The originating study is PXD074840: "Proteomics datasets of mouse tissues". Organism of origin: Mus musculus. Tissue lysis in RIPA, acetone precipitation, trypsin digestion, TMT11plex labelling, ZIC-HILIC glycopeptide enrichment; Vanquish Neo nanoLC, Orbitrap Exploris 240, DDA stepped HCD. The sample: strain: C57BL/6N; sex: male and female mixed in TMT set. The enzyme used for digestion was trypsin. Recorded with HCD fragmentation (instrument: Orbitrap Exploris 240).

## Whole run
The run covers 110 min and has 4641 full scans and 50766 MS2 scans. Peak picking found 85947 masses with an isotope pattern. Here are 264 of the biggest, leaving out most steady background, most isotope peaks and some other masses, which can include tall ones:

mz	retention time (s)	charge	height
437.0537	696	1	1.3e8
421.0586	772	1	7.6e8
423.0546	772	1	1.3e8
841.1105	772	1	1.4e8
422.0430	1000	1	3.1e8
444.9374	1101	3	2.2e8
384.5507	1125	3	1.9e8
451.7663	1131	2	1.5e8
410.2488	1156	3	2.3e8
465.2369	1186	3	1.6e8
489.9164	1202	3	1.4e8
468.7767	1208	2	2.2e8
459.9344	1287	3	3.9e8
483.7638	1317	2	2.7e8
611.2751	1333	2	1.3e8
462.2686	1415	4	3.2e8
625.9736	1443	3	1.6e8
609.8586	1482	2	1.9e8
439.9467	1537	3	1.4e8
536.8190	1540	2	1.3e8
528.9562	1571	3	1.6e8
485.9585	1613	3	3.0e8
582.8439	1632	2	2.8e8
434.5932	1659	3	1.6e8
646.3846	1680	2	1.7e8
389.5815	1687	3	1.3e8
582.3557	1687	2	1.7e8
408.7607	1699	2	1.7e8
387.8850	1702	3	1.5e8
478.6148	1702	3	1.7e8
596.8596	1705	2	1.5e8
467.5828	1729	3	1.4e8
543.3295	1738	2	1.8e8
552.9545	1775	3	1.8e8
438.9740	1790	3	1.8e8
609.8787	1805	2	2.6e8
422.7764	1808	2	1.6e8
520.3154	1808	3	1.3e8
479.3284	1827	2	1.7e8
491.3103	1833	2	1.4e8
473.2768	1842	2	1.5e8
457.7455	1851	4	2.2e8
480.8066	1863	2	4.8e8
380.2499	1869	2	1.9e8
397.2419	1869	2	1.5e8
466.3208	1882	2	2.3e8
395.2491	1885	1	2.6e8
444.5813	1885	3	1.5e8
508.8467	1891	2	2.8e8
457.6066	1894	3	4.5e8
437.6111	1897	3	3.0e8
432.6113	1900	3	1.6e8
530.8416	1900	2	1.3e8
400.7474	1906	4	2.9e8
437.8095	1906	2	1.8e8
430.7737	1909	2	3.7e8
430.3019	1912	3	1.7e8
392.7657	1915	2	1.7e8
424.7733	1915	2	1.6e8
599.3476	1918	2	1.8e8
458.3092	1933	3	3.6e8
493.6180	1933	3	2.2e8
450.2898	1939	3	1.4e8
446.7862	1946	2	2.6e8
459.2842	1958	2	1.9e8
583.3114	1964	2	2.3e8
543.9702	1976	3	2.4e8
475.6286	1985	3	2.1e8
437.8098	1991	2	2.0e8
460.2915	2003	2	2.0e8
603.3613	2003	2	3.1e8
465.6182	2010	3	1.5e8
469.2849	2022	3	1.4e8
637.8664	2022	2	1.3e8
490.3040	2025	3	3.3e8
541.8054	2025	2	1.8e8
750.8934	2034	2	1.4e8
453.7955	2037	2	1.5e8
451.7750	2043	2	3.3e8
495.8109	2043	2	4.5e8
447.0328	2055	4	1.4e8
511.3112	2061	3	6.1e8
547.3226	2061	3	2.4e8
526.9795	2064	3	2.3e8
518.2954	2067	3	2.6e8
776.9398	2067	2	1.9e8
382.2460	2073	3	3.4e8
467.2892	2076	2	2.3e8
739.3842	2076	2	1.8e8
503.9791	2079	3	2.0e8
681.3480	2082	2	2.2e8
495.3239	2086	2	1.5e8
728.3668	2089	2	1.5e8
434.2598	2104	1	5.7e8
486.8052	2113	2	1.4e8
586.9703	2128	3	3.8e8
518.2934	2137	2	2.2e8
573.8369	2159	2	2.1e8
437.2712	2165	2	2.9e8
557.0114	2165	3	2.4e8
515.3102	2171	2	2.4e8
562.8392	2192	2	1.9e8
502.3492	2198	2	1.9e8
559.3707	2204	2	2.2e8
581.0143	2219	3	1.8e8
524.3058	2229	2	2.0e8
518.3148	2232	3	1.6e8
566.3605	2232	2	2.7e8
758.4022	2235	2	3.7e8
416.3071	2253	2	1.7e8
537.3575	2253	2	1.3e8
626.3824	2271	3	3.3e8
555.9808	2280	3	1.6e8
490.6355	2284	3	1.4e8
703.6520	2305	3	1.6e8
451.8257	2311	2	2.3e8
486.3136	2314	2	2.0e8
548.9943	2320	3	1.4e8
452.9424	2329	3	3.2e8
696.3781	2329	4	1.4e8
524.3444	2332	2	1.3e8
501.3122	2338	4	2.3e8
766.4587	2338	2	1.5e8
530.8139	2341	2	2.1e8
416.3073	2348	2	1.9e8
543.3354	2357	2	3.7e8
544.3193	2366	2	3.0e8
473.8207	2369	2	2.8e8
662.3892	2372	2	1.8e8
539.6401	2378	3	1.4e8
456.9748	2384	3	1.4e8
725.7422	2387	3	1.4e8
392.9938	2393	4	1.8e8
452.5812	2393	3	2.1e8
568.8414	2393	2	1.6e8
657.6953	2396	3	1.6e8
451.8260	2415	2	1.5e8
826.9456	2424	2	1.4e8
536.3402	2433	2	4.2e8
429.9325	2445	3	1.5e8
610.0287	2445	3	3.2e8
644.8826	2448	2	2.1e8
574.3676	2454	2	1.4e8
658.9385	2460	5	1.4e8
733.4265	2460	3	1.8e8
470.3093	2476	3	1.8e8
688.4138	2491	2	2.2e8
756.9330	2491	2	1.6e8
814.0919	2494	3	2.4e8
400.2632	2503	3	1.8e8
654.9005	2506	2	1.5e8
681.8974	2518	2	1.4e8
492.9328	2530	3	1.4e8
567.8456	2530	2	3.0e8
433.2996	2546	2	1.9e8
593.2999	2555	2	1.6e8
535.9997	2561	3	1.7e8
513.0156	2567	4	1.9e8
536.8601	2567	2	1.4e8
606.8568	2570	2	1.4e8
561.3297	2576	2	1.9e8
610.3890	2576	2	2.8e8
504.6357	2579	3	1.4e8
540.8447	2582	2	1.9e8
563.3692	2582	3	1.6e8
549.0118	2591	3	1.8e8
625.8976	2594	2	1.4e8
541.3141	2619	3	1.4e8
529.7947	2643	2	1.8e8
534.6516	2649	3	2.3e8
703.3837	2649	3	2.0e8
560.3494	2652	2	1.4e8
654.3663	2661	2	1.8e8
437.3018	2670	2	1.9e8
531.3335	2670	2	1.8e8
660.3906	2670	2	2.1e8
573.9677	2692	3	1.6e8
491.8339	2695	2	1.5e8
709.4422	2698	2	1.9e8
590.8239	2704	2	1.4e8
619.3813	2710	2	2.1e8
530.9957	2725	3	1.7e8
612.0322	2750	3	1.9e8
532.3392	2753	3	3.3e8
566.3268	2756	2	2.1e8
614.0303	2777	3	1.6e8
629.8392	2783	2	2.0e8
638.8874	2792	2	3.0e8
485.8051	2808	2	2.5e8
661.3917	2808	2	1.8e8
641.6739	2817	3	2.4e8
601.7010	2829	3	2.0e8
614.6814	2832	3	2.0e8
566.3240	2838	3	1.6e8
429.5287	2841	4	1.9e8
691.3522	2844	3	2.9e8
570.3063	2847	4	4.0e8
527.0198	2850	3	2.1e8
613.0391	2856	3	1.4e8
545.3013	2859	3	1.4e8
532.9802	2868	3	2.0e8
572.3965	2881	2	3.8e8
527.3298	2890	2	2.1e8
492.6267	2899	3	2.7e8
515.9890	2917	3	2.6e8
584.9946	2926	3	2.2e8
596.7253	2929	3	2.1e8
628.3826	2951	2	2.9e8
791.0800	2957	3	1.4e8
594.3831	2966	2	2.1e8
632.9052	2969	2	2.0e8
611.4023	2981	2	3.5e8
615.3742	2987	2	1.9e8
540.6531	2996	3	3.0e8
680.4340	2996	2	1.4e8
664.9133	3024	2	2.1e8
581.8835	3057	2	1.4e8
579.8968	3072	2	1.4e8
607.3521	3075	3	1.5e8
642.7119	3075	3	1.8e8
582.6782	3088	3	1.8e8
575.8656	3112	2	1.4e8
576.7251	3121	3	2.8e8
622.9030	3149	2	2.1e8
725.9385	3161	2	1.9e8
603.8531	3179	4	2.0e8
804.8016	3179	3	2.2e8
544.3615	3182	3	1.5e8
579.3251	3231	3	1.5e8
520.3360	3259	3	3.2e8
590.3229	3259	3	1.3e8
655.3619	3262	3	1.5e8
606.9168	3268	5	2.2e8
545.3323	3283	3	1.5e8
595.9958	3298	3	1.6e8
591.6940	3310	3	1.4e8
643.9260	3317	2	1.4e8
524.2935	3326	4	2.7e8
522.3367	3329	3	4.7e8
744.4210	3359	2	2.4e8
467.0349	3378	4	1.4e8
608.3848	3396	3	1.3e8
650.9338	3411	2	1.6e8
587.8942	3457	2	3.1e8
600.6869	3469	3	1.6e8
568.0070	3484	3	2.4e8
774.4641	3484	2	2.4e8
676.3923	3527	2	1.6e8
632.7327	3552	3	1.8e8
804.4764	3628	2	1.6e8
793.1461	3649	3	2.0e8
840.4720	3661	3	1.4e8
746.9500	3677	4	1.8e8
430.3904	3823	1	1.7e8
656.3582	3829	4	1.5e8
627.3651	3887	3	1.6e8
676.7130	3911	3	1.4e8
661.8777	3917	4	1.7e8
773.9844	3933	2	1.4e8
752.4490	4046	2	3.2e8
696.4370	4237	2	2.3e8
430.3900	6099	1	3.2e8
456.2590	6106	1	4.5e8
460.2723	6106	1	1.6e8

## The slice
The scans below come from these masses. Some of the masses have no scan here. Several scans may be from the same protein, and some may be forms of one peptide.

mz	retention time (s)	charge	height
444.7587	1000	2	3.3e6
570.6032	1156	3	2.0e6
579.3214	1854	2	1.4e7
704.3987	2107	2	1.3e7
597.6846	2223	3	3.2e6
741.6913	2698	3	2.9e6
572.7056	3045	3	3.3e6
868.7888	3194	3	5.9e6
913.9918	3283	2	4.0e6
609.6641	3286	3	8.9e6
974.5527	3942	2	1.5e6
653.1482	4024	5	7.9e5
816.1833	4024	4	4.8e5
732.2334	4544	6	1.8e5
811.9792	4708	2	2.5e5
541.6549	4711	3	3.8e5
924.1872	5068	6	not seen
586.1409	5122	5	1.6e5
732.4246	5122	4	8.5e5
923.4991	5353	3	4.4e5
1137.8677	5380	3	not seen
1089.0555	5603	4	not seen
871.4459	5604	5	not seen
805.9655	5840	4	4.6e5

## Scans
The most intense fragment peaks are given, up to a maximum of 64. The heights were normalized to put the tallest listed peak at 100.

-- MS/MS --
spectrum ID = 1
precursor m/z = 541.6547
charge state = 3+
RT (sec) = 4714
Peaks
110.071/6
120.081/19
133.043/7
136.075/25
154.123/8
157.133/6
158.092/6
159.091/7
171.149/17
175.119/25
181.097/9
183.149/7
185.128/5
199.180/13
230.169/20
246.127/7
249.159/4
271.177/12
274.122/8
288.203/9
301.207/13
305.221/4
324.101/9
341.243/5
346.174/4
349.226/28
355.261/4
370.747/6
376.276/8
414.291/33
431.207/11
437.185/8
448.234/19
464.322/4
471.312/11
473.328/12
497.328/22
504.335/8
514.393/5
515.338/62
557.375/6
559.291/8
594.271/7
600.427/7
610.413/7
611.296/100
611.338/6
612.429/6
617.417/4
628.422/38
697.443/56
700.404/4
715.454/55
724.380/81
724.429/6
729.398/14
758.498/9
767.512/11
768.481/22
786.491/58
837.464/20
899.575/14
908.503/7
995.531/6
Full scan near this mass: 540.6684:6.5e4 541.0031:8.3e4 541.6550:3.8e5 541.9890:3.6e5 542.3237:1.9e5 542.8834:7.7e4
Top candidate: [TMT6plex]-AITLSALIYC[Carbamidomethyl]LR (prob. 99%)
Fragment annotation:
m/z 175.119: y1 +R
m/z 288.203: y2 +L
m/z 448.234: y3 +C[Carbamidomethyl]
m/z 611.296: y4 +Y
m/z 724.380: y5 +I
m/z 837.464: y6 +L
m/z 908.503: y7 +A
m/z 995.531: y8 +S
m/z 301.207: b1 +[TMT6plex]-A
m/z 414.291: b2 +I
m/z 515.338: b3 +T
m/z 628.422: b4 +L
m/z 715.454: b5 +S
m/z 786.491: b6 +A
m/z 899.575: b7 +L
m/z 158.092: y1-NH3
m/z 271.177: y2-NH3
m/z 431.207: y3-NH3
m/z 594.271: y4-NH3
m/z 497.328: b3-H2O
m/z 610.413: b4-H2O
m/z 697.443: b5-H2O
m/z 768.481: b6-H2O
m/z 600.427: a4
m/z 758.498: a6
m/z 157.133: int AL-CO
m/z 185.128: int AL
m/z 246.127: int C[Carbamidomethyl]L-CO
m/z 274.122: int C[Carbamidomethyl]L
m/z 324.101: int YC[Carbamidomethyl]
m/z 437.185: int IYC[Carbamidomethyl]
m/z 133.043: immonium C(cam)
m/z 136.075: immonium Y
m/z 230.169: cleaved tag

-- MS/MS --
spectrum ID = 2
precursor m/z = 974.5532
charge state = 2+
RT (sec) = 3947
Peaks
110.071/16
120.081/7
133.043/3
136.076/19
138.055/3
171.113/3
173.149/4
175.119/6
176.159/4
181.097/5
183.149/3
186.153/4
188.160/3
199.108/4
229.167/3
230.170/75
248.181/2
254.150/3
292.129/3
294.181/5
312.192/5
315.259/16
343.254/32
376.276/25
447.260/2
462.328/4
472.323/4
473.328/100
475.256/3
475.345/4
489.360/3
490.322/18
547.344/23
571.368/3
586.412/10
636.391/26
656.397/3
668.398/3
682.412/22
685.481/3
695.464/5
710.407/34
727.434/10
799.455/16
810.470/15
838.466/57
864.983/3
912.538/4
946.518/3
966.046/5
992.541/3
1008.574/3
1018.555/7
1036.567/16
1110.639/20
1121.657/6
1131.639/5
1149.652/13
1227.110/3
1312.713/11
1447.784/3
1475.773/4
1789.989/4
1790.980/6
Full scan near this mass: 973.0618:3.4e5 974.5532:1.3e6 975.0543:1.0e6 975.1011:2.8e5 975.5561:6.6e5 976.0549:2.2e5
Top candidate: [TMT6plex]-LFGYQPTIYYPK[TMT6plex] (prob. 99%)
Fragment annotation:
m/z 376.276: y1 +K[TMT6plex]
m/z 473.328: y2 +P
m/z 636.391: y3 +Y
m/z 799.455: y4 +Y
m/z 912.538: y5 +I
m/z 1110.639: y7 +PT
m/z 343.254: b1 +[TMT6plex]-L
m/z 490.322: b2 +F
m/z 547.344: b3 +G
m/z 710.407: b4 +Y
m/z 838.466: b5 +Q
m/z 1036.567: b7 +PT
m/z 1149.652: b8 +I
m/z 1312.713: b9 +Y
m/z 1475.773: b10 +Y
m/z 1018.555: b7-H2O
m/z 1131.639: b8-H2O
m/z 315.259: a1
m/z 462.328: a2
m/z 682.412: a4
m/z 810.470: a5
m/z 1008.574: a7
m/z 1121.657: a8
m/z 1447.784: a10
m/z 966.046: parent-NH3++
m/z 171.113: int PT-CO
m/z 181.097: int PT-H2O
m/z 199.108: int PT
m/z 292.129: int YQ
m/z 294.181: int PTI-H2O
m/z 312.192: int PTI
m/z 475.256: int PTIY
m/z 120.081: immonium F
m/z 136.076: immonium Y
m/z 230.170: cleaved tag

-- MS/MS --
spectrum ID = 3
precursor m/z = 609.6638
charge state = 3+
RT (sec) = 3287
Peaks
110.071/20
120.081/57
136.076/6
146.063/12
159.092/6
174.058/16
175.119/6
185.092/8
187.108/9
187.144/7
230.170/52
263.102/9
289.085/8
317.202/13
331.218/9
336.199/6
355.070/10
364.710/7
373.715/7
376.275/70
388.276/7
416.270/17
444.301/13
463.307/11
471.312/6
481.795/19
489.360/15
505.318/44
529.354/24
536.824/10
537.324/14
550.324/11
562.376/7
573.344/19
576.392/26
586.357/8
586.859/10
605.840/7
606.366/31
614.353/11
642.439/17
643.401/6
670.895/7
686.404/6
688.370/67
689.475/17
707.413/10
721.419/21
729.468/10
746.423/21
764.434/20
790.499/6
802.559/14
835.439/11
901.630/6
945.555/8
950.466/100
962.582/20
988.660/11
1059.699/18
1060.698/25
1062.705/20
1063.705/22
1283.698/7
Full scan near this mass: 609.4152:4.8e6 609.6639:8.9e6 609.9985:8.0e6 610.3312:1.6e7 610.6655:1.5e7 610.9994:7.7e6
Top candidate: [TMT6plex]-TLEDFDLGTTEK[TMT6plex] (prob. 99%)
Fragment annotation:
m/z 376.275: y1 +K[TMT6plex]
m/z 505.318: y2 +E
m/z 606.366: y3 +T
m/z 707.413: y4 +T
m/z 764.434: y5 +G
m/z 331.218: b1 +[TMT6plex]-T
m/z 444.301: b2 +L
m/z 573.344: b3 +E
m/z 688.370: b4 +D
m/z 835.439: b5 +F
m/z 950.466: b6 +D
m/z 746.423: y5-H2O
m/z 373.715: y5-H2O++
m/z 263.102: int DF
m/z 120.081: immonium F
m/z 230.170: cleaved tag

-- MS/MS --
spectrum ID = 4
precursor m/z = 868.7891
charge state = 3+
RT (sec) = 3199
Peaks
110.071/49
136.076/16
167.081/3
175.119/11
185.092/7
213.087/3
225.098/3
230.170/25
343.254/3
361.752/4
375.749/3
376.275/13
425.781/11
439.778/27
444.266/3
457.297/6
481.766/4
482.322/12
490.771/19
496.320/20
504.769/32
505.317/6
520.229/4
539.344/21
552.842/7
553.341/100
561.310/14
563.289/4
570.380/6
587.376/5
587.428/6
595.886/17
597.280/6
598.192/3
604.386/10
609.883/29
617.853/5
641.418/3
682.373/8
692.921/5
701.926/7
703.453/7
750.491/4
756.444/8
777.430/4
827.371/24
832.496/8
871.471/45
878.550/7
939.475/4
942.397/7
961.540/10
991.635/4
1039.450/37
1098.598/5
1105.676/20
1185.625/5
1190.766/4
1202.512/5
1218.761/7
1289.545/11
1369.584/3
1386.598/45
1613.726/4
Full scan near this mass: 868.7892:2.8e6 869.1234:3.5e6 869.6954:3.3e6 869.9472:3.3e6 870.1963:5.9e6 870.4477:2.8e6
Top candidate: [TMT6plex]-K[TMT6plex]YQLNLPSYPDTEC[Carbamidomethyl]VYR (prob. 99%)
Fragment annotation:
m/z 175.119: y1 +R
m/z 597.280: y4 +C[Carbamidomethyl]VY
m/z 827.371: y6 +TE
m/z 942.397: y7 +D
m/z 1039.450: y8 +P
m/z 520.229: y8++
m/z 1202.512: y9 +Y
m/z 1289.545: y10 +S
m/z 1386.598: y11 +P
m/z 1613.726: y13 +NL
m/z 587.428: b1 +[TMT6plex]-K[TMT6plex]
m/z 750.491: b2 +Y
m/z 375.749: b2++
m/z 878.550: b3 +Q
m/z 439.778: b3++
m/z 991.635: b4 +L
m/z 496.320: b4++
m/z 1105.676: b5 +N
m/z 553.341: b5++
m/z 1218.761: b6 +L
m/z 609.883: b6++
m/z 701.926: b8++ +PS
m/z 692.921: b8-H2O++
m/z 1190.766: a6
m/z 167.081: int PS-H2O
m/z 185.092: int PS
m/z 213.087: int PD
m/z 136.076: immonium Y
m/z 230.170: cleaved tag

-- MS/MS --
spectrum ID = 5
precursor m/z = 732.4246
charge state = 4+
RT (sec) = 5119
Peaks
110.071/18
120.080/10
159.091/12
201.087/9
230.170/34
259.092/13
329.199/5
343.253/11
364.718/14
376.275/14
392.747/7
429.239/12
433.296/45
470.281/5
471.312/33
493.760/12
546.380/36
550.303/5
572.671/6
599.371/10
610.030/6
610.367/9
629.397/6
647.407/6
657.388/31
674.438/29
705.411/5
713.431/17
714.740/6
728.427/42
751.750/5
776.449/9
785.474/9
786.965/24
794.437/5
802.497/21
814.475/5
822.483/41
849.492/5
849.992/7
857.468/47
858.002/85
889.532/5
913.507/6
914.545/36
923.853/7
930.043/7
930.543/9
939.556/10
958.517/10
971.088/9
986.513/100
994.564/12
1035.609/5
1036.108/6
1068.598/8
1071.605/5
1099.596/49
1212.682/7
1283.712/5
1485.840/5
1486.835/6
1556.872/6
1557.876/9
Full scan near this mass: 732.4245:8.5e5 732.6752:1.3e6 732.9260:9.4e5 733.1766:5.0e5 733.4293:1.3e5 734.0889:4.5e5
Top candidate: [TMT6plex]-IQWAEELIAAFK[TMT6plex]EHQQLGK[TMT6plex] (prob. 99%)
Fragment annotation:
m/z 376.275: y1 +K[TMT6plex]
m/z 433.296: y2 +G
m/z 546.380: y3 +L
m/z 674.438: y4 +Q
m/z 802.497: y5 +Q
m/z 939.556: y6 +H
m/z 470.281: y6++
m/z 1068.598: y7 +E
m/z 713.431: y8++ +K[TMT6plex]
m/z 786.965: y9++ +F
m/z 822.483: y10++ +A
m/z 858.002: y11++ +A
m/z 914.545: y12++ +I
m/z 610.030: y12+++
m/z 971.088: y13++ +L
m/z 1035.609: y14++ +E
m/z 343.253: b1 +[TMT6plex]-I
m/z 471.312: b2 +Q
m/z 657.388: b3 +W
m/z 728.427: b4 +A
m/z 857.468: b5 +E
m/z 986.513: b6 +E
m/z 1099.596: b7 +L
m/z 1212.682: b8 +I
m/z 1283.712: b9 +A
m/z 930.043: b12++ +AFK[TMT6plex]
m/z 994.564: b13++ +E
m/z 751.750: b15+++ +HQ
m/z 794.437: b16+++ +Q
m/z 785.474: y5-NH3
m/z 849.492: y11-NH3++
m/z 629.397: a3
m/z 958.517: a6
m/z 1071.605: a7
m/z 201.087: int AE
m/z 259.092: int EE
m/z 647.407: int AAFK[TMT6plex]
m/z 705.411: int AFK[TMT6plex]E
m/z 110.071: immonium H
m/z 120.080: immonium F
m/z 159.091: immonium W
m/z 230.170: cleaved tag
m/z 610.367: y12+++ iso1
m/z 849.992: y11-NH3++ iso1
m/z 930.543: b12++ iso1
m/z 1036.108: y14++ iso1

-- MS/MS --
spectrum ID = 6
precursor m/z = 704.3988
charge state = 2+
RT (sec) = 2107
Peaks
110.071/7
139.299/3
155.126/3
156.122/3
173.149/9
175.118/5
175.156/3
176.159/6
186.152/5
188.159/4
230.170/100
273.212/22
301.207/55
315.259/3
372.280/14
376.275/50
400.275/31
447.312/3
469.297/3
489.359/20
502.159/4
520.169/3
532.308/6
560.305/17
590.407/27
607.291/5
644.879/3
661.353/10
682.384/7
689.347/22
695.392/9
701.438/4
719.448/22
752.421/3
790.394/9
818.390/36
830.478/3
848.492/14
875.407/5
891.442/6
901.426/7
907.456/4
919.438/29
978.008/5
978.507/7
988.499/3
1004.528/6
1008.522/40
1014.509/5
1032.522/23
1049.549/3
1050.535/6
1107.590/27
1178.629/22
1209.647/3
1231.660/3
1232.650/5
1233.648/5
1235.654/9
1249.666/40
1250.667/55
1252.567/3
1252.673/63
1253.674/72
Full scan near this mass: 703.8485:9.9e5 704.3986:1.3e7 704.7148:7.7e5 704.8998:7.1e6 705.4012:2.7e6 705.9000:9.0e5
Top candidate: [TMT6plex]-AVC[Carbamidomethyl]EETLK[TMT6plex] (prob. 99%)
Fragment annotation:
m/z 376.275: y1 +K[TMT6plex]
m/z 489.359: y2 +L
m/z 590.407: y3 +T
m/z 719.448: y4 +E
m/z 848.492: y5 +E
m/z 1008.522: y6 +C[Carbamidomethyl]
m/z 1107.590: y7 +V
m/z 301.207: b1 +[TMT6plex]-A
m/z 400.275: b2 +V
m/z 560.305: b3 +C[Carbamidomethyl]
m/z 689.347: b4 +E
m/z 818.390: b5 +E
m/z 919.438: b6 +T
m/z 1032.522: b7 +L
m/z 701.438: y4-H2O
m/z 830.478: y5-H2O
m/z 901.426: b6-H2O
m/z 1014.509: b7-H2O
m/z 273.212: a1
m/z 372.280: a2
m/z 532.308: a3
m/z 661.353: a4
m/z 790.394: a5
m/z 891.442: a6
m/z 1004.528: a7
m/z 695.392: parent-H2O++
m/z 520.169: int C[Carbamidomethyl]EET
m/z 230.170: cleaved tag

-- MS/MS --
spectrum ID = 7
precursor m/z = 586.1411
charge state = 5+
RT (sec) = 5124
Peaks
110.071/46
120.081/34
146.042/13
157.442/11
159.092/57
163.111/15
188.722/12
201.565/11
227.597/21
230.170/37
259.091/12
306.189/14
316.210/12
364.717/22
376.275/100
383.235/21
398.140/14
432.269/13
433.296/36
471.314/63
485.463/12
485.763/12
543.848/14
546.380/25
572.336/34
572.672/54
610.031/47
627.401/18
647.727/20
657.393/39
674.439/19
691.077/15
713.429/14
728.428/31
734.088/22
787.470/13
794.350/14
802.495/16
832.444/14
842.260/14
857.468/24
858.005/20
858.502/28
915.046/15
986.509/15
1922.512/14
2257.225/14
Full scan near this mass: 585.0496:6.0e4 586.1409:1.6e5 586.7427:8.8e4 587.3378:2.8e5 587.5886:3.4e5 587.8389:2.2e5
Same neutral mass as scan 5, at another charge and at about the same time. Shared peaks include that scan's y1, y2, y3, y4, y5, y8++, y11++ and y12+++.
Top candidate: [TMT6plex]-IQWAEELIAAFK[TMT6plex]EHQQLGK[TMT6plex] (prob. 99%)
Fragment annotation:
m/z 376.275: y1 +K[TMT6plex]
m/z 433.296: y2 +G
m/z 546.380: y3 +L
m/z 674.439: y4 +Q
m/z 802.495: y5 +Q
m/z 713.429: y8++ +K[TMT6plex]EH
m/z 858.005: y11++ +AAF
m/z 572.336: y11+++
m/z 610.031: y12+++ +I
m/z 647.727: y13+++ +L
m/z 471.314: b2 +[TMT6plex]-IQ
m/z 657.393: b3 +W
m/z 728.428: b4 +A
m/z 857.468: b5 +E
m/z 986.509: b6 +E
m/z 259.091: int EE
m/z 110.071: immonium H
m/z 120.081: immonium F
m/z 159.092: immonium W
m/z 230.170: cleaved tag
m/z 572.672: y11+++ iso1
m/z 858.502: y11++ iso1

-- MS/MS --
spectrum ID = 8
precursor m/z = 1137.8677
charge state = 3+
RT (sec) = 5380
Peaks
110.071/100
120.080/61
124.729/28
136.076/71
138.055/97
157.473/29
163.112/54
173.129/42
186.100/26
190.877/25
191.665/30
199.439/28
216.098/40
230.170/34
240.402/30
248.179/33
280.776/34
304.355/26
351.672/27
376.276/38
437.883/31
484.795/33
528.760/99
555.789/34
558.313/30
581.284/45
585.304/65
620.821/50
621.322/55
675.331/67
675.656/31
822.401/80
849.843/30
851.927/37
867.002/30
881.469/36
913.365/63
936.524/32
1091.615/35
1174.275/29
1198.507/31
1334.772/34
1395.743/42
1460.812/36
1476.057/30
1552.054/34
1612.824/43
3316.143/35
Top candidate: [TMT6plex]-GMEQFPHLAFWQDLGNLVADGC[Carbamidomethyl]DFVC[Carbamidomethyl]R (prob. 90%)
Fragment annotation:
m/z 581.284: y4
m/z 913.365: y7 +GC[Carbamidomethyl]D
m/z 1198.507: y10 +VAD
m/z 675.331: b4
m/z 822.401: b5 +F
m/z 528.760: b7++ +PH
m/z 585.304: b8++ +L
m/z 620.821: b9++ +A
m/z 110.071: immonium H
m/z 120.080: immonium F
m/z 230.170: cleaved tag
m/z 621.322: b9++ iso1

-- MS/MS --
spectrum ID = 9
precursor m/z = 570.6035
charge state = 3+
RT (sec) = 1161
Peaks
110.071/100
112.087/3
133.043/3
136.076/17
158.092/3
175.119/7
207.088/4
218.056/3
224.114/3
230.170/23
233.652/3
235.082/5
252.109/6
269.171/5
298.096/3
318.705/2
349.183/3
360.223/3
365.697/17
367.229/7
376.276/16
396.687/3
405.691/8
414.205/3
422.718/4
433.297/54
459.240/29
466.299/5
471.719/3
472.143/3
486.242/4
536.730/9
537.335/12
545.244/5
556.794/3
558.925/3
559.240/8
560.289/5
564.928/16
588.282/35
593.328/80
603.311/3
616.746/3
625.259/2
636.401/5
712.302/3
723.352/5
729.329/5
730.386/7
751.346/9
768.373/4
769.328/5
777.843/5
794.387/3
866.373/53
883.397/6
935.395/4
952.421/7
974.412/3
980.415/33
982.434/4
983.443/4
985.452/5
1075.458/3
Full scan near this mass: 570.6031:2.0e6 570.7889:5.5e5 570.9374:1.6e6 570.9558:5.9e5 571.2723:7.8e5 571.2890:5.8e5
Top candidate: [TMT6plex]-GGDEYDNHC[Carbamidomethyl]GK[TMT6plex] (prob. 99%)
Fragment annotation:
m/z 376.276: y1 +K[TMT6plex]
m/z 433.297: y2 +G
m/z 593.328: y3 +C[Carbamidomethyl]
m/z 730.386: y4 +H
m/z 365.697: y4++
m/z 422.718: y5++ +N
m/z 712.302: y10++
m/z 459.240: b3 +[TMT6plex]-GGD
m/z 588.282: b4 +E
m/z 751.346: b5 +Y
m/z 866.373: b6 +D
m/z 980.415: b7 +N
m/z 559.240: b8++ +H
m/z 414.205: y5-NH3++
m/z 471.719: y6-NH3++
m/z 560.289: a4
m/z 723.352: a5
m/z 952.421: a7
m/z 564.928: parent-NH3+++
m/z 224.114: int NH-CO
m/z 252.109: int NH
m/z 298.096: int HC[Carbamidomethyl]
m/z 110.071: immonium H
m/z 133.043: immonium C(cam)
m/z 136.076: immonium Y
m/z 230.170: cleaved tag

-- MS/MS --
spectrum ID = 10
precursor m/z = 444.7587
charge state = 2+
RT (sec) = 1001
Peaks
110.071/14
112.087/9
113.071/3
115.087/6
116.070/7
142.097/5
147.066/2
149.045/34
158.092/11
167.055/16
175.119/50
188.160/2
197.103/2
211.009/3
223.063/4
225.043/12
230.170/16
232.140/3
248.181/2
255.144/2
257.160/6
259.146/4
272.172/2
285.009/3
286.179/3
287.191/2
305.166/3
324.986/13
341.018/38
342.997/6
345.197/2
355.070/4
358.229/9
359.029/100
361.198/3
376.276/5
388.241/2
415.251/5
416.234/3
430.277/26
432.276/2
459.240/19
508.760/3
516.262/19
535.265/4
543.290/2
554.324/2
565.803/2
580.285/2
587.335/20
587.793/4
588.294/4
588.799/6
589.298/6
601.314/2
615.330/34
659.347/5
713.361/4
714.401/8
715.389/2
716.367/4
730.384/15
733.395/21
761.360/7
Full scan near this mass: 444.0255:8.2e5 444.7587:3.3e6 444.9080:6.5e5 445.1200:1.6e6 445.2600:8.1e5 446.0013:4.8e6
Top candidate: [TMT6plex]-GGDGVVR (prob. 95%)
Fragment annotation:
m/z 175.119: y1 +R
m/z 430.277: y4 +GVV
m/z 287.191: b1 +[TMT6plex]-G
m/z 459.240: b3 +GD
m/z 516.262: b4 +G
m/z 615.330: b5 +V
m/z 714.401: b6 +V
m/z 158.092: y1-NH3
m/z 257.160: y2-NH3
m/z 587.335: a5
m/z 112.087: immonium R-NH3
m/z 230.170: cleaved tag

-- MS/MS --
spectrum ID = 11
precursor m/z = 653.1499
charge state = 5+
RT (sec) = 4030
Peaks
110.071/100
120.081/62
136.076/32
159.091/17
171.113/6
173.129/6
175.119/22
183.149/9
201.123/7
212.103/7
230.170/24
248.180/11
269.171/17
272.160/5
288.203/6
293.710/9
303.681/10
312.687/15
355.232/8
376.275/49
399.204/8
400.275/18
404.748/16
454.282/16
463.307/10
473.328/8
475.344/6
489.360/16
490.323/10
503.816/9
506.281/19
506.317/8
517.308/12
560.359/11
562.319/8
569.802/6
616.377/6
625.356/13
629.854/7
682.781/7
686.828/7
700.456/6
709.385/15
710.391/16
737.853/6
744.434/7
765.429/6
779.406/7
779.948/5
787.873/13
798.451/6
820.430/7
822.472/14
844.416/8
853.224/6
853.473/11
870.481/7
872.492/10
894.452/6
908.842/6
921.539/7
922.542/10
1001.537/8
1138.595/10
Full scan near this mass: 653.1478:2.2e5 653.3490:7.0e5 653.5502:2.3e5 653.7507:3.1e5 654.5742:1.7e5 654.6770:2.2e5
Top candidate: [TMT6plex]-GIHSLAVVLMHSYTWAQHEQQVGTLAR (prob. 99%)
Fragment annotation:
m/z 175.119: y1 +R
m/z 517.308: y5
m/z 616.377: y6 +V
m/z 744.434: y7 +Q
m/z 872.492: y8 +Q
m/z 1001.537: y9 +E
m/z 1138.595: y10 +H
m/z 569.802: y10++
m/z 894.452: y15++
m/z 400.275: b2 +[TMT6plex]-GI
m/z 269.171: b3++ +H
m/z 312.687: b4++ +S
m/z 404.748: b6++ +LA
m/z 454.282: b7++ +V
m/z 503.816: b8++ +V
m/z 560.359: b9++ +L
m/z 303.681: b4-H2O++
m/z 171.113: int AV
m/z 173.129: int SL-CO
m/z 201.123: int SL
m/z 272.160: int SLA
m/z 110.071: immonium H
m/z 136.076: immonium Y
m/z 159.091: immonium W
m/z 230.170: cleaved tag

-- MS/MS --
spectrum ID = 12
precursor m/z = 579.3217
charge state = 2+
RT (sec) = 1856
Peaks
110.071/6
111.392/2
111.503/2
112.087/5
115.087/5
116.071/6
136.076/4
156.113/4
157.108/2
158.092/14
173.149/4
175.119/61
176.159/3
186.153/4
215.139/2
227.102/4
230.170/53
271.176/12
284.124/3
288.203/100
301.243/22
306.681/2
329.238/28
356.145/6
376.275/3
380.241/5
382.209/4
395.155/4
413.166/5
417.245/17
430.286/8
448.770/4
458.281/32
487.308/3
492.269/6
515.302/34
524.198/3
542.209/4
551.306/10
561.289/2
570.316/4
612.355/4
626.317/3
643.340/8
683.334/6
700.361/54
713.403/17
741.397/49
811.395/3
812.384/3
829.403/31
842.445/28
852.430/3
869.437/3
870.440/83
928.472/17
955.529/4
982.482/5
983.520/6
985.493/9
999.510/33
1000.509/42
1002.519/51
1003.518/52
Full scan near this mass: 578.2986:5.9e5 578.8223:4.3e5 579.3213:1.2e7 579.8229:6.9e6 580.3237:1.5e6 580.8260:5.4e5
Top candidate: [TMT6plex]-VEGPEEIR (prob. 99%)
Fragment annotation:
m/z 175.119: y1 +R
m/z 288.203: y2 +I
m/z 417.245: y3 +E
m/z 643.340: y5 +PE
m/z 700.361: y6 +G
m/z 829.403: y7 +E
m/z 329.238: b1 +[TMT6plex]-V
m/z 458.281: b2 +E
m/z 515.302: b3 +G
m/z 612.355: b4 +P
m/z 741.397: b5 +E
m/z 870.440: b6 +E
m/z 983.520: b7 +I
m/z 157.108: y1-H2O
m/z 158.092: y1-NH3
m/z 271.176: y2-NH3
m/z 626.317: y5-NH3
m/z 683.334: y6-NH3
m/z 811.395: y7-H2O
m/z 812.384: y7-NH3
m/z 852.430: b6-H2O
m/z 301.243: a1
m/z 430.286: a2
m/z 487.308: a3
m/z 713.403: a5
m/z 842.445: a6
m/z 955.529: a7
m/z 570.316: parent-H2O++
m/z 227.102: int PE
m/z 284.124: int EGP
m/z 356.145: int PEE
m/z 413.166: int EGPE
m/z 112.087: immonium R-NH3
m/z 230.170: cleaved tag

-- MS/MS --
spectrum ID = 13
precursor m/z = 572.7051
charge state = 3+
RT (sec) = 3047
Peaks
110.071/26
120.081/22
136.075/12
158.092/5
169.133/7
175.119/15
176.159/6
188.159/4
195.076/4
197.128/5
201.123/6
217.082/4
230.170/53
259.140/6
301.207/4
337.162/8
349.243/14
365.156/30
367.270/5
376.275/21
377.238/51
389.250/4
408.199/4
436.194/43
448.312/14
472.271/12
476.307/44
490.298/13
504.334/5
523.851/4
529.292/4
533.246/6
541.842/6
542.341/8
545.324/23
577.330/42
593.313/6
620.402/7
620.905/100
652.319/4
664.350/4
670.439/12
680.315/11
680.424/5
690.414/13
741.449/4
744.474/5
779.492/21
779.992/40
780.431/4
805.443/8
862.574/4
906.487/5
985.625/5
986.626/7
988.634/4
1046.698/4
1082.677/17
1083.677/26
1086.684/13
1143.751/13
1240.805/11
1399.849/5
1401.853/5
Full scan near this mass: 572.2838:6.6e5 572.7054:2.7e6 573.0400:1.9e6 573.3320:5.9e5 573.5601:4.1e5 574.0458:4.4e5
Top candidate: [TMT6plex]-FVPPALEK[TMT6plex]K[TMT6plex] (prob. 99%)
Fragment annotation:
m/z 376.275: y1 +K[TMT6plex]
m/z 367.270: y2++ +K[TMT6plex]
m/z 862.574: y3 +E
m/z 1046.698: y5 +AL
m/z 523.851: y5++
m/z 1143.751: y6 +P
m/z 1240.805: y7 +P
m/z 620.905: y7++
m/z 670.439: y8++ +V
m/z 377.238: b1 +[TMT6plex]-F
m/z 476.307: b2 +V
m/z 741.449: b5 +PPA
m/z 349.243: a1
m/z 448.312: a2
m/z 120.081: immonium F
m/z 230.170: cleaved tag

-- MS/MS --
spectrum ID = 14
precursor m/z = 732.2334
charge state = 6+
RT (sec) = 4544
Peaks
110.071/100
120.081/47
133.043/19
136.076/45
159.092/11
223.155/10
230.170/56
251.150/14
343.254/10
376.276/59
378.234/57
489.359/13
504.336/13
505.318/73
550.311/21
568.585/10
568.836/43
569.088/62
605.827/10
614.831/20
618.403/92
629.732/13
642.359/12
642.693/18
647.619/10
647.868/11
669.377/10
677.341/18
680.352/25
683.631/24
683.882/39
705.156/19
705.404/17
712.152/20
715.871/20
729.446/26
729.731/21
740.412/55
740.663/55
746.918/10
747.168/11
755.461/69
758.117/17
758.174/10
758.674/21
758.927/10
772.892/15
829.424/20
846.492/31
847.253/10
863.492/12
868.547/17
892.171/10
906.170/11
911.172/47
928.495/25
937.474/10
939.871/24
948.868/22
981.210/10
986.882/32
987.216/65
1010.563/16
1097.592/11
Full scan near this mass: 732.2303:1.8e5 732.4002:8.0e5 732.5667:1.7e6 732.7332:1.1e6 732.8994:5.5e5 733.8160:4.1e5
Top candidate: [TMT6plex]-IFLQDIK[TMT6plex]K[TMT6plex]PDRDDWESGLNAMEC[Carbamidomethyl]ALHLEK[TMT6plex] (prob. 99%)
Fragment annotation:
m/z 376.276: y1 +K[TMT6plex]
m/z 505.318: y2 +E
m/z 618.403: y3 +L
m/z 755.461: y4 +H
m/z 378.234: y4++
m/z 868.547: y5 +L
m/z 550.311: y7++ +C[Carbamidomethyl]A
m/z 614.831: y8++ +E
m/z 680.352: y9++ +M
m/z 715.871: y10++ +A
m/z 772.892: y11++ +N
m/z 343.254: b1 +[TMT6plex]-I
m/z 846.492: b5
m/z 758.117: b13+++
m/z 892.171: b16+++ +WES
m/z 911.172: b17+++ +G
m/z 948.868: b18+++ +L
m/z 986.882: b19+++ +N
m/z 1010.563: b20+++ +A
m/z 605.827: y8-H2O++
m/z 223.155: int LH-CO
m/z 251.150: int LH
m/z 110.071: immonium H
m/z 120.081: immonium F
m/z 133.043: immonium C(cam)
m/z 159.092: immonium W
m/z 230.170: cleaved tag
m/z 987.216: b19+++ iso1

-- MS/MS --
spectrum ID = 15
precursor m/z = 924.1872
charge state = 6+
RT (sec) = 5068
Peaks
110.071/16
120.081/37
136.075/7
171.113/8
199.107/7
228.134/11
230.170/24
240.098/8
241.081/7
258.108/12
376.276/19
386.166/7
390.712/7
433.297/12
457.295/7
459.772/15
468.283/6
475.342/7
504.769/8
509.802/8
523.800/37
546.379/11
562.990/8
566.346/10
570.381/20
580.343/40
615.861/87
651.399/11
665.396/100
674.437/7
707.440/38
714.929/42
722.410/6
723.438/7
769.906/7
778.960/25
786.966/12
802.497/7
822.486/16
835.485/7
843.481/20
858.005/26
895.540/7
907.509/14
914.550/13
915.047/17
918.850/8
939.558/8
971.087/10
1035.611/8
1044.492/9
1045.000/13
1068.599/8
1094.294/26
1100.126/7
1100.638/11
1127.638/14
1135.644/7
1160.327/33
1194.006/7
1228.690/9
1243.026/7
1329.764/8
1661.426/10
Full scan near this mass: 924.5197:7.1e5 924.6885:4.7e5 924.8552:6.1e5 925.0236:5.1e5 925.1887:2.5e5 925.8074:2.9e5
Against scan 5, the neutral mass is about 2613.41 Da heavier. The peaks in common include scan 5's y6, y7, y9++, y10++, y11++, y12++, y13++ and y14++.
Top candidate: [TMT6plex]-QVIHPNQIAVVQEQFTPTPEK[TMT6plex]IQWAEELIAAFK[TMT6plex]EHQQLGK[TMT6plex] (prob. 95%); else [TMT6plex]-VQIHPNQIAVVQEQFTPTPEK[TMT6plex]IQWAEELIAAFK[TMT6plex]EHQQLGK[TMT6plex] (prob. 5%)
Two adjacent residues could be the other way round.
Fragment annotation, taking the likeliest candidate:
m/z 376.276: y1 +K[TMT6plex]
m/z 433.297: y2 +G
m/z 546.379: y3 +L
m/z 674.437: y4 +Q
m/z 802.497: y5 +Q
m/z 939.558: y6 +H
m/z 1068.599: y7 +E
m/z 786.966: y9++ +FK[TMT6plex]
m/z 822.486: y10++ +A
m/z 858.005: y11++ +A
m/z 914.550: y12++ +I
m/z 971.087: y13++ +L
m/z 1035.611: y14++ +E
m/z 1100.126: y15++ +E
m/z 1135.644: y16++ +A
m/z 1228.690: y17++ +W
m/z 1094.294: y22+++
m/z 1160.327: y24+++ +PT
m/z 1194.006: y25+++ +T
m/z 1243.026: y26+++ +F
m/z 457.295: b2 +[TMT6plex]-QV
m/z 570.381: b3 +I
m/z 707.440: b4 +H
m/z 459.772: b6++ +PN
m/z 523.800: b7++ +Q
m/z 580.343: b8++ +I
m/z 615.861: b9++ +A
m/z 665.396: b10++ +V
m/z 714.929: b11++ +V
m/z 778.960: b12++ +Q
m/z 843.481: b13++ +E
m/z 907.509: b14++ +Q
m/z 171.113: int AV
m/z 199.107: int TP
m/z 228.134: int VQ
m/z 240.098: int QE-H2O
m/z 258.108: int QE
m/z 386.166: int QEQ
m/z 895.540: int PTPEK[TMT6plex]I
m/z 110.071: immonium H
m/z 120.081: immonium F
m/z 230.170: cleaved tag
m/z 915.047: y12++ iso1

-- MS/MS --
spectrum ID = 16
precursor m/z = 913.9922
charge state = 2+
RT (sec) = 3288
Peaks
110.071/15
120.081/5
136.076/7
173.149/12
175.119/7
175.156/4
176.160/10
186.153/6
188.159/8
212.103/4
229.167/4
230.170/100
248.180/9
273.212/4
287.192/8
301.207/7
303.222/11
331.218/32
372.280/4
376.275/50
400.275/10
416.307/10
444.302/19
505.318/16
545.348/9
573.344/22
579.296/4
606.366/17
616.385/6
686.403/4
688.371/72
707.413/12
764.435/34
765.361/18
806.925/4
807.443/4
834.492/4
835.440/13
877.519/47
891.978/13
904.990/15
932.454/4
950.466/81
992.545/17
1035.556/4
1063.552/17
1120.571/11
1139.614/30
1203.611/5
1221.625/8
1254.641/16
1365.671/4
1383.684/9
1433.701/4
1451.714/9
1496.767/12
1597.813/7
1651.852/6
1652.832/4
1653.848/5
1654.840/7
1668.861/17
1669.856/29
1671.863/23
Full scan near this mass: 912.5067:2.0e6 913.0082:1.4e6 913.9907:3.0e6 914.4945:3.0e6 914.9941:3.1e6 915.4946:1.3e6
The same neutral mass as scan 3, at another charge and at about the same time. Recurring here: that scan's b4, b5, b6, y1, y2, y3, y4 and y5.
Top candidate: [TMT6plex]-TLEDFDLGTTEK[TMT6plex] (prob. 99%)
Fragment annotation:
m/z 376.275: y1 +K[TMT6plex]
m/z 505.318: y2 +E
m/z 606.366: y3 +T
m/z 707.413: y4 +T
m/z 764.435: y5 +G
m/z 877.519: y6 +L
m/z 992.545: y7 +D
m/z 1139.614: y8 +F
m/z 1254.641: y9 +D
m/z 1383.684: y10 +E
m/z 1496.767: y11 +L
m/z 331.218: b1 +[TMT6plex]-T
m/z 444.302: b2 +L
m/z 573.344: b3 +E
m/z 688.371: b4 +D
m/z 835.440: b5 +F
m/z 950.466: b6 +D
m/z 1063.552: b7 +L
m/z 1120.571: b8 +G
m/z 1221.625: b9 +T
m/z 1451.714: b11 +TE
m/z 1365.671: y10-H2O
m/z 932.454: b6-H2O
m/z 1203.611: b9-H2O
m/z 1433.701: b11-H2O
m/z 303.222: a1
m/z 416.307: a2
m/z 545.348: a3
m/z 807.443: a5
m/z 1035.556: a7
m/z 904.990: parent-H2O++
m/z 120.081: immonium F
m/z 230.170: cleaved tag

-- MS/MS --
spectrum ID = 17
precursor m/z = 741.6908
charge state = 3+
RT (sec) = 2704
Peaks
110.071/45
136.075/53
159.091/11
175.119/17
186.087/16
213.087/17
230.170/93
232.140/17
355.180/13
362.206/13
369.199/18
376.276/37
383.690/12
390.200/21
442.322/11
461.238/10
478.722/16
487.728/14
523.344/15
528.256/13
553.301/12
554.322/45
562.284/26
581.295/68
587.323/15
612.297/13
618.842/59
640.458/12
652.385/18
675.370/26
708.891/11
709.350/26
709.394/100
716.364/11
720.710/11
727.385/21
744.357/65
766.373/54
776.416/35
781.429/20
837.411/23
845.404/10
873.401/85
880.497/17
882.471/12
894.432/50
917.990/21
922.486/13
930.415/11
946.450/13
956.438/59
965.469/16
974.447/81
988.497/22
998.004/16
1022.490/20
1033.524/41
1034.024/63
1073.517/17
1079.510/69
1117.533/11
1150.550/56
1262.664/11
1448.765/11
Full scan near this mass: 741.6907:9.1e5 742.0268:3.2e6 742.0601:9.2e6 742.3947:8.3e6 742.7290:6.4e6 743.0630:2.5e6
Top candidate: [TMT6plex]-MGYYETVAGGAGAGPGWHGR (prob. 99%)
Fragment annotation:
m/z 175.119: y1 +R
m/z 232.140: y2 +G
m/z 369.199: y3 +H
m/z 612.297: y5 +GW
m/z 709.350: y6 +P
m/z 355.180: y6++
m/z 766.373: y7 +G
m/z 383.690: y7++
m/z 837.411: y8 +A
m/z 894.432: y9 +G
m/z 965.469: y10 +A
m/z 1022.490: y11 +G
m/z 1079.510: y12 +G
m/z 1150.550: y13 +A
m/z 581.295: b3 +[TMT6plex]-MGY
m/z 744.357: b4 +Y
m/z 873.401: b5 +E
m/z 974.447: b6 +T
m/z 1073.517: b7 +V
m/z 956.438: b6-H2O
m/z 553.301: a3
m/z 716.364: a4
m/z 845.404: a5
m/z 946.450: a6
m/z 186.087: int AGG
m/z 110.071: immonium H
m/z 136.075: immonium Y
m/z 159.091: immonium W
m/z 230.170: cleaved tag
Likely also present: [TMT6plex]-C[Carbamidomethyl]ATITPDEARVEEFK[TMT6plex], 3+, precursor 742.06. Ions: y1 376.276, b2 461.238, y2 523.344, b3 562.284, y3 652.385, b4 675.370, b5 776.416, y4 781.429, y5 880.497, b7 988.497, b8 1117.533, y10 1448.765

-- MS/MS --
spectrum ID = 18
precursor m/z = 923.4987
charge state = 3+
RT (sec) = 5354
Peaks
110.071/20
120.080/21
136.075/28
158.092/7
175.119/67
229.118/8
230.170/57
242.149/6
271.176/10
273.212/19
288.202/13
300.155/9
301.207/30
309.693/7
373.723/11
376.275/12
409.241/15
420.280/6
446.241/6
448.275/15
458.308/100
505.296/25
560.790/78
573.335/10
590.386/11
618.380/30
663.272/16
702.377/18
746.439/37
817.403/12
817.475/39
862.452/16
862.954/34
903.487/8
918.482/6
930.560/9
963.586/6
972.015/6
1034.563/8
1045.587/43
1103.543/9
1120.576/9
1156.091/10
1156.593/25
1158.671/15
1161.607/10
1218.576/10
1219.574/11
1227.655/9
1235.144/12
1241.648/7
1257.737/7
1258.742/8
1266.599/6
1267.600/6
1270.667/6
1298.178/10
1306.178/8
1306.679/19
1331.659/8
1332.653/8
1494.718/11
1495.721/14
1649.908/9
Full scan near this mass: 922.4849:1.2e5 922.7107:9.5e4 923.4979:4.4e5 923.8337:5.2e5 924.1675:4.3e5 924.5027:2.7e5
Top candidate: [TMT6plex]-AFGLQAIDLVYIDFRDEDGLLR (prob. 99%)
Fragment annotation:
m/z 175.119: y1 +R
m/z 288.202: y2 +L
m/z 458.308: y4 +GL
m/z 573.335: y5 +D
m/z 702.377: y6 +E
m/z 817.403: y7 +D
m/z 1120.576: y9 +FR
m/z 560.790: y9++
m/z 862.452: y14++
m/z 301.207: b1 +[TMT6plex]-A
m/z 448.275: b2 +F
m/z 505.296: b3 +G
m/z 618.380: b4 +L
m/z 746.439: b5 +Q
m/z 817.475: b6 +A
m/z 930.560: b7 +I
m/z 1045.587: b8 +D
m/z 1158.671: b9 +L
m/z 1257.737: b10 +V
m/z 1156.091: b18++
m/z 158.092: y1-NH3
m/z 271.176: y2-NH3
m/z 1103.543: y9-NH3
m/z 1218.576: y10-NH3
m/z 1331.659: y11-NH3
m/z 1494.718: y12-NH3
m/z 273.212: a1
m/z 420.280: a2
m/z 590.386: a4
m/z 229.118: int ID
m/z 242.149: int LQ
m/z 300.155: int AID
m/z 446.241: int FGLQ
m/z 120.080: immonium F
m/z 136.075: immonium Y
m/z 230.170: cleaved tag
m/z 862.954: y14++ iso1
m/z 1156.593: b18++ iso1
m/z 1219.574: y10-NH3 iso1
m/z 1258.742: b10 iso1
m/z 1332.653: y11-NH3 iso1
m/z 1495.721: y12-NH3 iso1

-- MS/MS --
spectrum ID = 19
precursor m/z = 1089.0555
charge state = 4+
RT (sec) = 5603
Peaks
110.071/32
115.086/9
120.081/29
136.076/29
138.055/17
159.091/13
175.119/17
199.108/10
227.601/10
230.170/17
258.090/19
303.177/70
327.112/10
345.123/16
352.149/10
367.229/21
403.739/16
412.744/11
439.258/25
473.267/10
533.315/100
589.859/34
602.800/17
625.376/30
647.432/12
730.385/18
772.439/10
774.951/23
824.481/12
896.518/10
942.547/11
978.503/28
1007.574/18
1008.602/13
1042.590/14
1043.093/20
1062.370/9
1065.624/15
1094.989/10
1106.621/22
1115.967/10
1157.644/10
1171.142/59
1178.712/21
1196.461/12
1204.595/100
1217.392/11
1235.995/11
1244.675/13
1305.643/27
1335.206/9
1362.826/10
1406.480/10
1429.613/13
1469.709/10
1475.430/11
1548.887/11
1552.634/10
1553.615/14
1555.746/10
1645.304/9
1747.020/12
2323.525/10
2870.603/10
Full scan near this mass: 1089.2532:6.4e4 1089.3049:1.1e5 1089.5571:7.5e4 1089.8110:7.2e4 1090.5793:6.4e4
Top candidate: [TMT6plex]-HSGLLSALGLALADVVHEAQEPC[Carbamidomethyl]SLSYTPETFAQLDQR (prob. 99%)
Fragment annotation:
m/z 175.119: y1 +R
m/z 303.177: y2 +Q
m/z 730.385: y6
m/z 978.503: y8 +TF
m/z 1204.595: y10 +PE
m/z 602.800: y10++
m/z 1305.643: y11 +T
m/z 1555.746: y13 +SY
m/z 367.229: b1 +[TMT6plex]-H
m/z 824.481: b6
m/z 412.744: b6++
m/z 1008.602: b8 +AL
m/z 1065.624: b9 +G
m/z 533.315: b9++
m/z 1178.712: b10 +L
m/z 589.859: b10++
m/z 625.376: b11++ +A
m/z 1362.826: b12 +L
m/z 1548.887: b14 +AD
m/z 774.951: b14++
m/z 1747.020: b16 +VV
m/z 942.547: b17++ +H
m/z 1042.590: b19++ +EA
m/z 1106.621: b20++ +Q
m/z 1171.142: b21++ +E
m/z 403.739: b6-H2O++
m/z 439.258: b7-H2O++
m/z 199.108: int TP
m/z 258.090: int PC[Carbamidomethyl]
m/z 327.112: int PC[Carbamidomethyl]S-H2O
m/z 345.123: int PC[Carbamidomethyl]S
m/z 352.149: int SYT
m/z 110.071: immonium H
m/z 120.081: immonium F
m/z 136.076: immonium Y
m/z 230.170: cleaved tag
m/z 1043.093: b19++ iso1

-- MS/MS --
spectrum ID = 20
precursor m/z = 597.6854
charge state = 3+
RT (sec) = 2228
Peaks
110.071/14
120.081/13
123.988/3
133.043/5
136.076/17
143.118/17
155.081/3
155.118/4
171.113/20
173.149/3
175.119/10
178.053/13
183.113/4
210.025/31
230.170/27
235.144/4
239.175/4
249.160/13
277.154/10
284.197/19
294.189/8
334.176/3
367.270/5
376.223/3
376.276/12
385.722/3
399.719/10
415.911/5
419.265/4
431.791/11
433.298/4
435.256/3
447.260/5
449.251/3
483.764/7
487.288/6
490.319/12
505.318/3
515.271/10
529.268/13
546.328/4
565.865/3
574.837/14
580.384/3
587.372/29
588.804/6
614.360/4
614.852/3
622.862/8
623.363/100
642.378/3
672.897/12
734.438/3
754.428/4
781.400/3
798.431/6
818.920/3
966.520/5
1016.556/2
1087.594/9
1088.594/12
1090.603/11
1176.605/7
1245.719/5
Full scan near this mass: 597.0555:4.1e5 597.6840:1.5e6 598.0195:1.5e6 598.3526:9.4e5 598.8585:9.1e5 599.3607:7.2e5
Top candidate: AVLYVPGNDEK[TMT6plex]K[TMT6plex] (prob. 99%)
Fragment annotation:
m/z 376.276: y1 +K[TMT6plex]
m/z 367.270: y2++ +K[TMT6plex]
m/z 431.791: y3++ +E
m/z 574.837: y6++ +GND
m/z 1245.719: y7 +P
m/z 623.363: y7++
m/z 672.897: y8++ +V
m/z 754.428: y9++ +Y
m/z 171.113: b2 +AV
m/z 284.197: b3 +L
m/z 447.260: b4 +Y
m/z 546.328: b5 +V
m/z 614.360: y7-H2O++
m/z 614.852: y7-NH3++
m/z 143.118: a2
m/z 419.265: a4
m/z 155.081: int PG
m/z 249.160: int LY-CO
m/z 277.154: int LY
m/z 376.223: int VLY
m/z 136.076: immonium Y
m/z 230.170: cleaved tag

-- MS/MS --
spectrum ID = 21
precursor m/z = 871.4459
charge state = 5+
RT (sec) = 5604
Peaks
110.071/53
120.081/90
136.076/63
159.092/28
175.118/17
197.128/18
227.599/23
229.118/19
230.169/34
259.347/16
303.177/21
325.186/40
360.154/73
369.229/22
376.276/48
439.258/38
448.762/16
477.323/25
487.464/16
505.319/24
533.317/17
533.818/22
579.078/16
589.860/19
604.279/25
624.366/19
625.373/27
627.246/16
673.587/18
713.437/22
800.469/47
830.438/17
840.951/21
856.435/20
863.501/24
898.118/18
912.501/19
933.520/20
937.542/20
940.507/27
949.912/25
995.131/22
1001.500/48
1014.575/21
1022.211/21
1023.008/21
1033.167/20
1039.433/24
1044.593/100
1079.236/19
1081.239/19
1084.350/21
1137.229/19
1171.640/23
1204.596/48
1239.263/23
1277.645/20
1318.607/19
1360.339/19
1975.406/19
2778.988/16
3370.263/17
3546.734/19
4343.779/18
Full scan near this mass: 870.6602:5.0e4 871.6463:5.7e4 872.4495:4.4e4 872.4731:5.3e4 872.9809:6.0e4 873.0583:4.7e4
The same neutral mass as scan 19, at another charge and at about the same time. The peaks in common include scan 19's b9++, b10++, b11++, y1, y2 and y10.
Top candidate: [TMT6plex]-HSGLLSALGLALADVVHEAQEPC[Carbamidomethyl]SLSYTPETFAQLDQR (prob. 60%); else something unlisted (prob. 40%)
Fragment annotation:
m/z 175.118: y1 +R
m/z 303.177: y2 +Q
m/z 1204.596: y10
m/z 624.366: b4
m/z 369.229: b5++ +L
m/z 533.317: b9++
m/z 589.860: b10++ +L
m/z 625.373: b11++ +A
m/z 439.258: b7-H2O++
m/z 110.071: immonium H
m/z 120.081: immonium F
m/z 136.076: immonium Y
m/z 230.169: cleaved tag
m/z 533.818: b9++ iso1

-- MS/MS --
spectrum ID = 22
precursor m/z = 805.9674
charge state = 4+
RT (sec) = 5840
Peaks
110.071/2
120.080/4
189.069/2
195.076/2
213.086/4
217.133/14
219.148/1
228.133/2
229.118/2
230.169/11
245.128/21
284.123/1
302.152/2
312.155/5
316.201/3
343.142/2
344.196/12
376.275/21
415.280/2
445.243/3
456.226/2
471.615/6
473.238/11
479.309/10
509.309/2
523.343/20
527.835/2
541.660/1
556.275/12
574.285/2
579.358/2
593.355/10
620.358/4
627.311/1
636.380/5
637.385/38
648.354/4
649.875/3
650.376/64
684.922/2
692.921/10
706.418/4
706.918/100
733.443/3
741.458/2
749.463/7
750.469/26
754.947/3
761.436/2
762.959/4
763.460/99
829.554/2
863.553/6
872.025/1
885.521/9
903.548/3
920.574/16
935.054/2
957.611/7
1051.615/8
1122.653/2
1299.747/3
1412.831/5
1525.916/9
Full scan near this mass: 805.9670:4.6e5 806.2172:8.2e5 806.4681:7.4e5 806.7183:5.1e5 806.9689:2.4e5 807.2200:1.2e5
Top candidate: [TMT6plex]-K[TMT6plex]LEQPMNLIPFVETAMGLLNFK[TMT6plex] (prob. 99%)
Fragment annotation:
m/z 376.275: y1 +K[TMT6plex]
m/z 523.343: y2 +F
m/z 637.385: y3 +N
m/z 750.469: y4 +L
m/z 863.553: y5 +L
m/z 920.574: y6 +G
m/z 1051.615: y7 +M
m/z 1122.653: y8 +A
m/z 829.554: b3 +[TMT6plex]-K[TMT6plex]LE
m/z 415.280: b3++
m/z 957.611: b4 +Q
m/z 479.309: b4++
m/z 527.835: b5++ +P
m/z 593.355: b6++ +M
m/z 1299.747: b7 +N
m/z 650.376: b7++
m/z 1412.831: b8 +L
m/z 706.918: b8++
m/z 1525.916: b9 +I
m/z 763.460: b9++
m/z 885.521: b11++ +PF
m/z 935.054: b12++ +V
m/z 620.358: y3-NH3
m/z 733.443: y4-NH3
m/z 903.548: y6-NH3
m/z 754.947: b9-NH3++
m/z 189.069: int MG
m/z 217.133: int PF-CO
m/z 228.133: int NL
m/z 229.118: int VE
m/z 245.128: int PF
m/z 302.152: int MGL
m/z 343.142: int PMN
m/z 344.196: int PFV
m/z 456.226: int PMNL
m/z 473.238: int PFVE
m/z 574.285: int PFVET
m/z 120.080: immonium F
m/z 230.169: cleaved tag

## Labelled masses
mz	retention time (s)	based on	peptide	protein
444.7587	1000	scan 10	[TMT6plex]-GGDGVVR	Oplah
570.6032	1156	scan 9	[TMT6plex]-GGDEYDNHC[Carbamidomethyl]GK[TMT6plex]	M6pr
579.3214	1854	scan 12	[TMT6plex]-VEGPEEIR	Clybl
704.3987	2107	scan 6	[TMT6plex]-AVC[Carbamidomethyl]EETLK[TMT6plex]	Clybl
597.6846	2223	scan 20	AVLYVPGNDEK[TMT6plex]K[TMT6plex]	Clybl
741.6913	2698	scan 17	[TMT6plex]-MGYYETVAGGAGAGPGWHGR	Oplah
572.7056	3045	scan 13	[TMT6plex]-FVPPALEK[TMT6plex]K[TMT6plex]	Naxe
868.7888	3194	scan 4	[TMT6plex]-K[TMT6plex]YQLNLPSYPDTEC[Carbamidomethyl]VYR	Naxe
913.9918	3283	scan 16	[TMT6plex]-TLEDFDLGTTEK[TMT6plex]	Clybl
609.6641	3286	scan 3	[TMT6plex]-TLEDFDLGTTEK[TMT6plex]	Clybl
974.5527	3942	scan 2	[TMT6plex]-LFGYQPTIYYPK[TMT6plex]	Naxe
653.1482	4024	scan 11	[TMT6plex]-GIHSLAVVLMHSYTWAQHEQQVGTLAR	Oplah
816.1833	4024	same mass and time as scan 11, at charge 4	[TMT6plex]-GIHSLAVVLMHSYTWAQHEQQVGTLAR	Oplah
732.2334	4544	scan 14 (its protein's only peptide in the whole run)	[TMT6plex]-IFLQDIK[TMT6plex]K[TMT6plex]PDRDDWESGLNAMEC[Carbamidomethyl]ALHLEK[TMT6plex]	Fth1 (rests on one peptide)
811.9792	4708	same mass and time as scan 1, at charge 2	[TMT6plex]-AITLSALIYC[Carbamidomethyl]LR	Oplah
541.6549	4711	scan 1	[TMT6plex]-AITLSALIYC[Carbamidomethyl]LR	Oplah
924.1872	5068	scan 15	[TMT6plex]-QVIHPNQIAVVQEQFTPTPEK[TMT6plex]IQWAEELIAAFK[TMT6plex]EHQQLGK[TMT6plex]	Clybl
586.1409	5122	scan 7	[TMT6plex]-IQWAEELIAAFK[TMT6plex]EHQQLGK[TMT6plex]	Clybl
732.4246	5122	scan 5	[TMT6plex]-IQWAEELIAAFK[TMT6plex]EHQQLGK[TMT6plex]	Clybl
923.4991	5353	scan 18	[TMT6plex]-AFGLQAIDLVYIDFRDEDGLLR	Clybl
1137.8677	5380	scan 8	[TMT6plex]-GMEQFPHLAFWQDLGNLVADGC[Carbamidomethyl]DFVC[Carbamidomethyl]R	M6pr
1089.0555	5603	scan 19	[TMT6plex]-HSGLLSALGLALADVVHEAQEPC[Carbamidomethyl]SLSYTPETFAQLDQR	Oplah
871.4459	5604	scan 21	[TMT6plex]-HSGLLSALGLALADVVHEAQEPC[Carbamidomethyl]SLSYTPETFAQLDQR (uncertain)	Oplah, if the peptide is right
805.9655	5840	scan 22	[TMT6plex]-K[TMT6plex]LEQPMNLIPFVETAMGLLNFK[TMT6plex]	Clybl

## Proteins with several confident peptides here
- Scans 1, 10, 11, 17 and 19: 5 peptides of 5-oxoprolinase (Oplah, Q8K010). These scans cover residues 183-209, 513-550, 1029-1040, 1114-1133 and 1176-1182 of its 1288 residues. Scan 21 may belong here too.
- Scans 2, 4 and 13: 3 peptides of NAD(P)H-hydrate epimerase (Naxe, Q8K4Z3). These scans cover residues 127-138 and 256-280 of its 282 residues.
- Scans 3, 5, 6, 7, 12, 15, 16, 18, 20 and 22: 8 peptides of Citramalyl-CoA lyase, mitochondrial (Clybl, Q8R4N0). These scans cover residues 45-56, 91-102, 136-143, 157-186, 233-254 and 268-307 of its 338 residues.
- Scans 8 and 9: 2 peptides of Cation-dependent mannose-6-phosphate receptor (M6pr, P24668). These scans cover residues 125-135 and 220-246 of its 278 residues.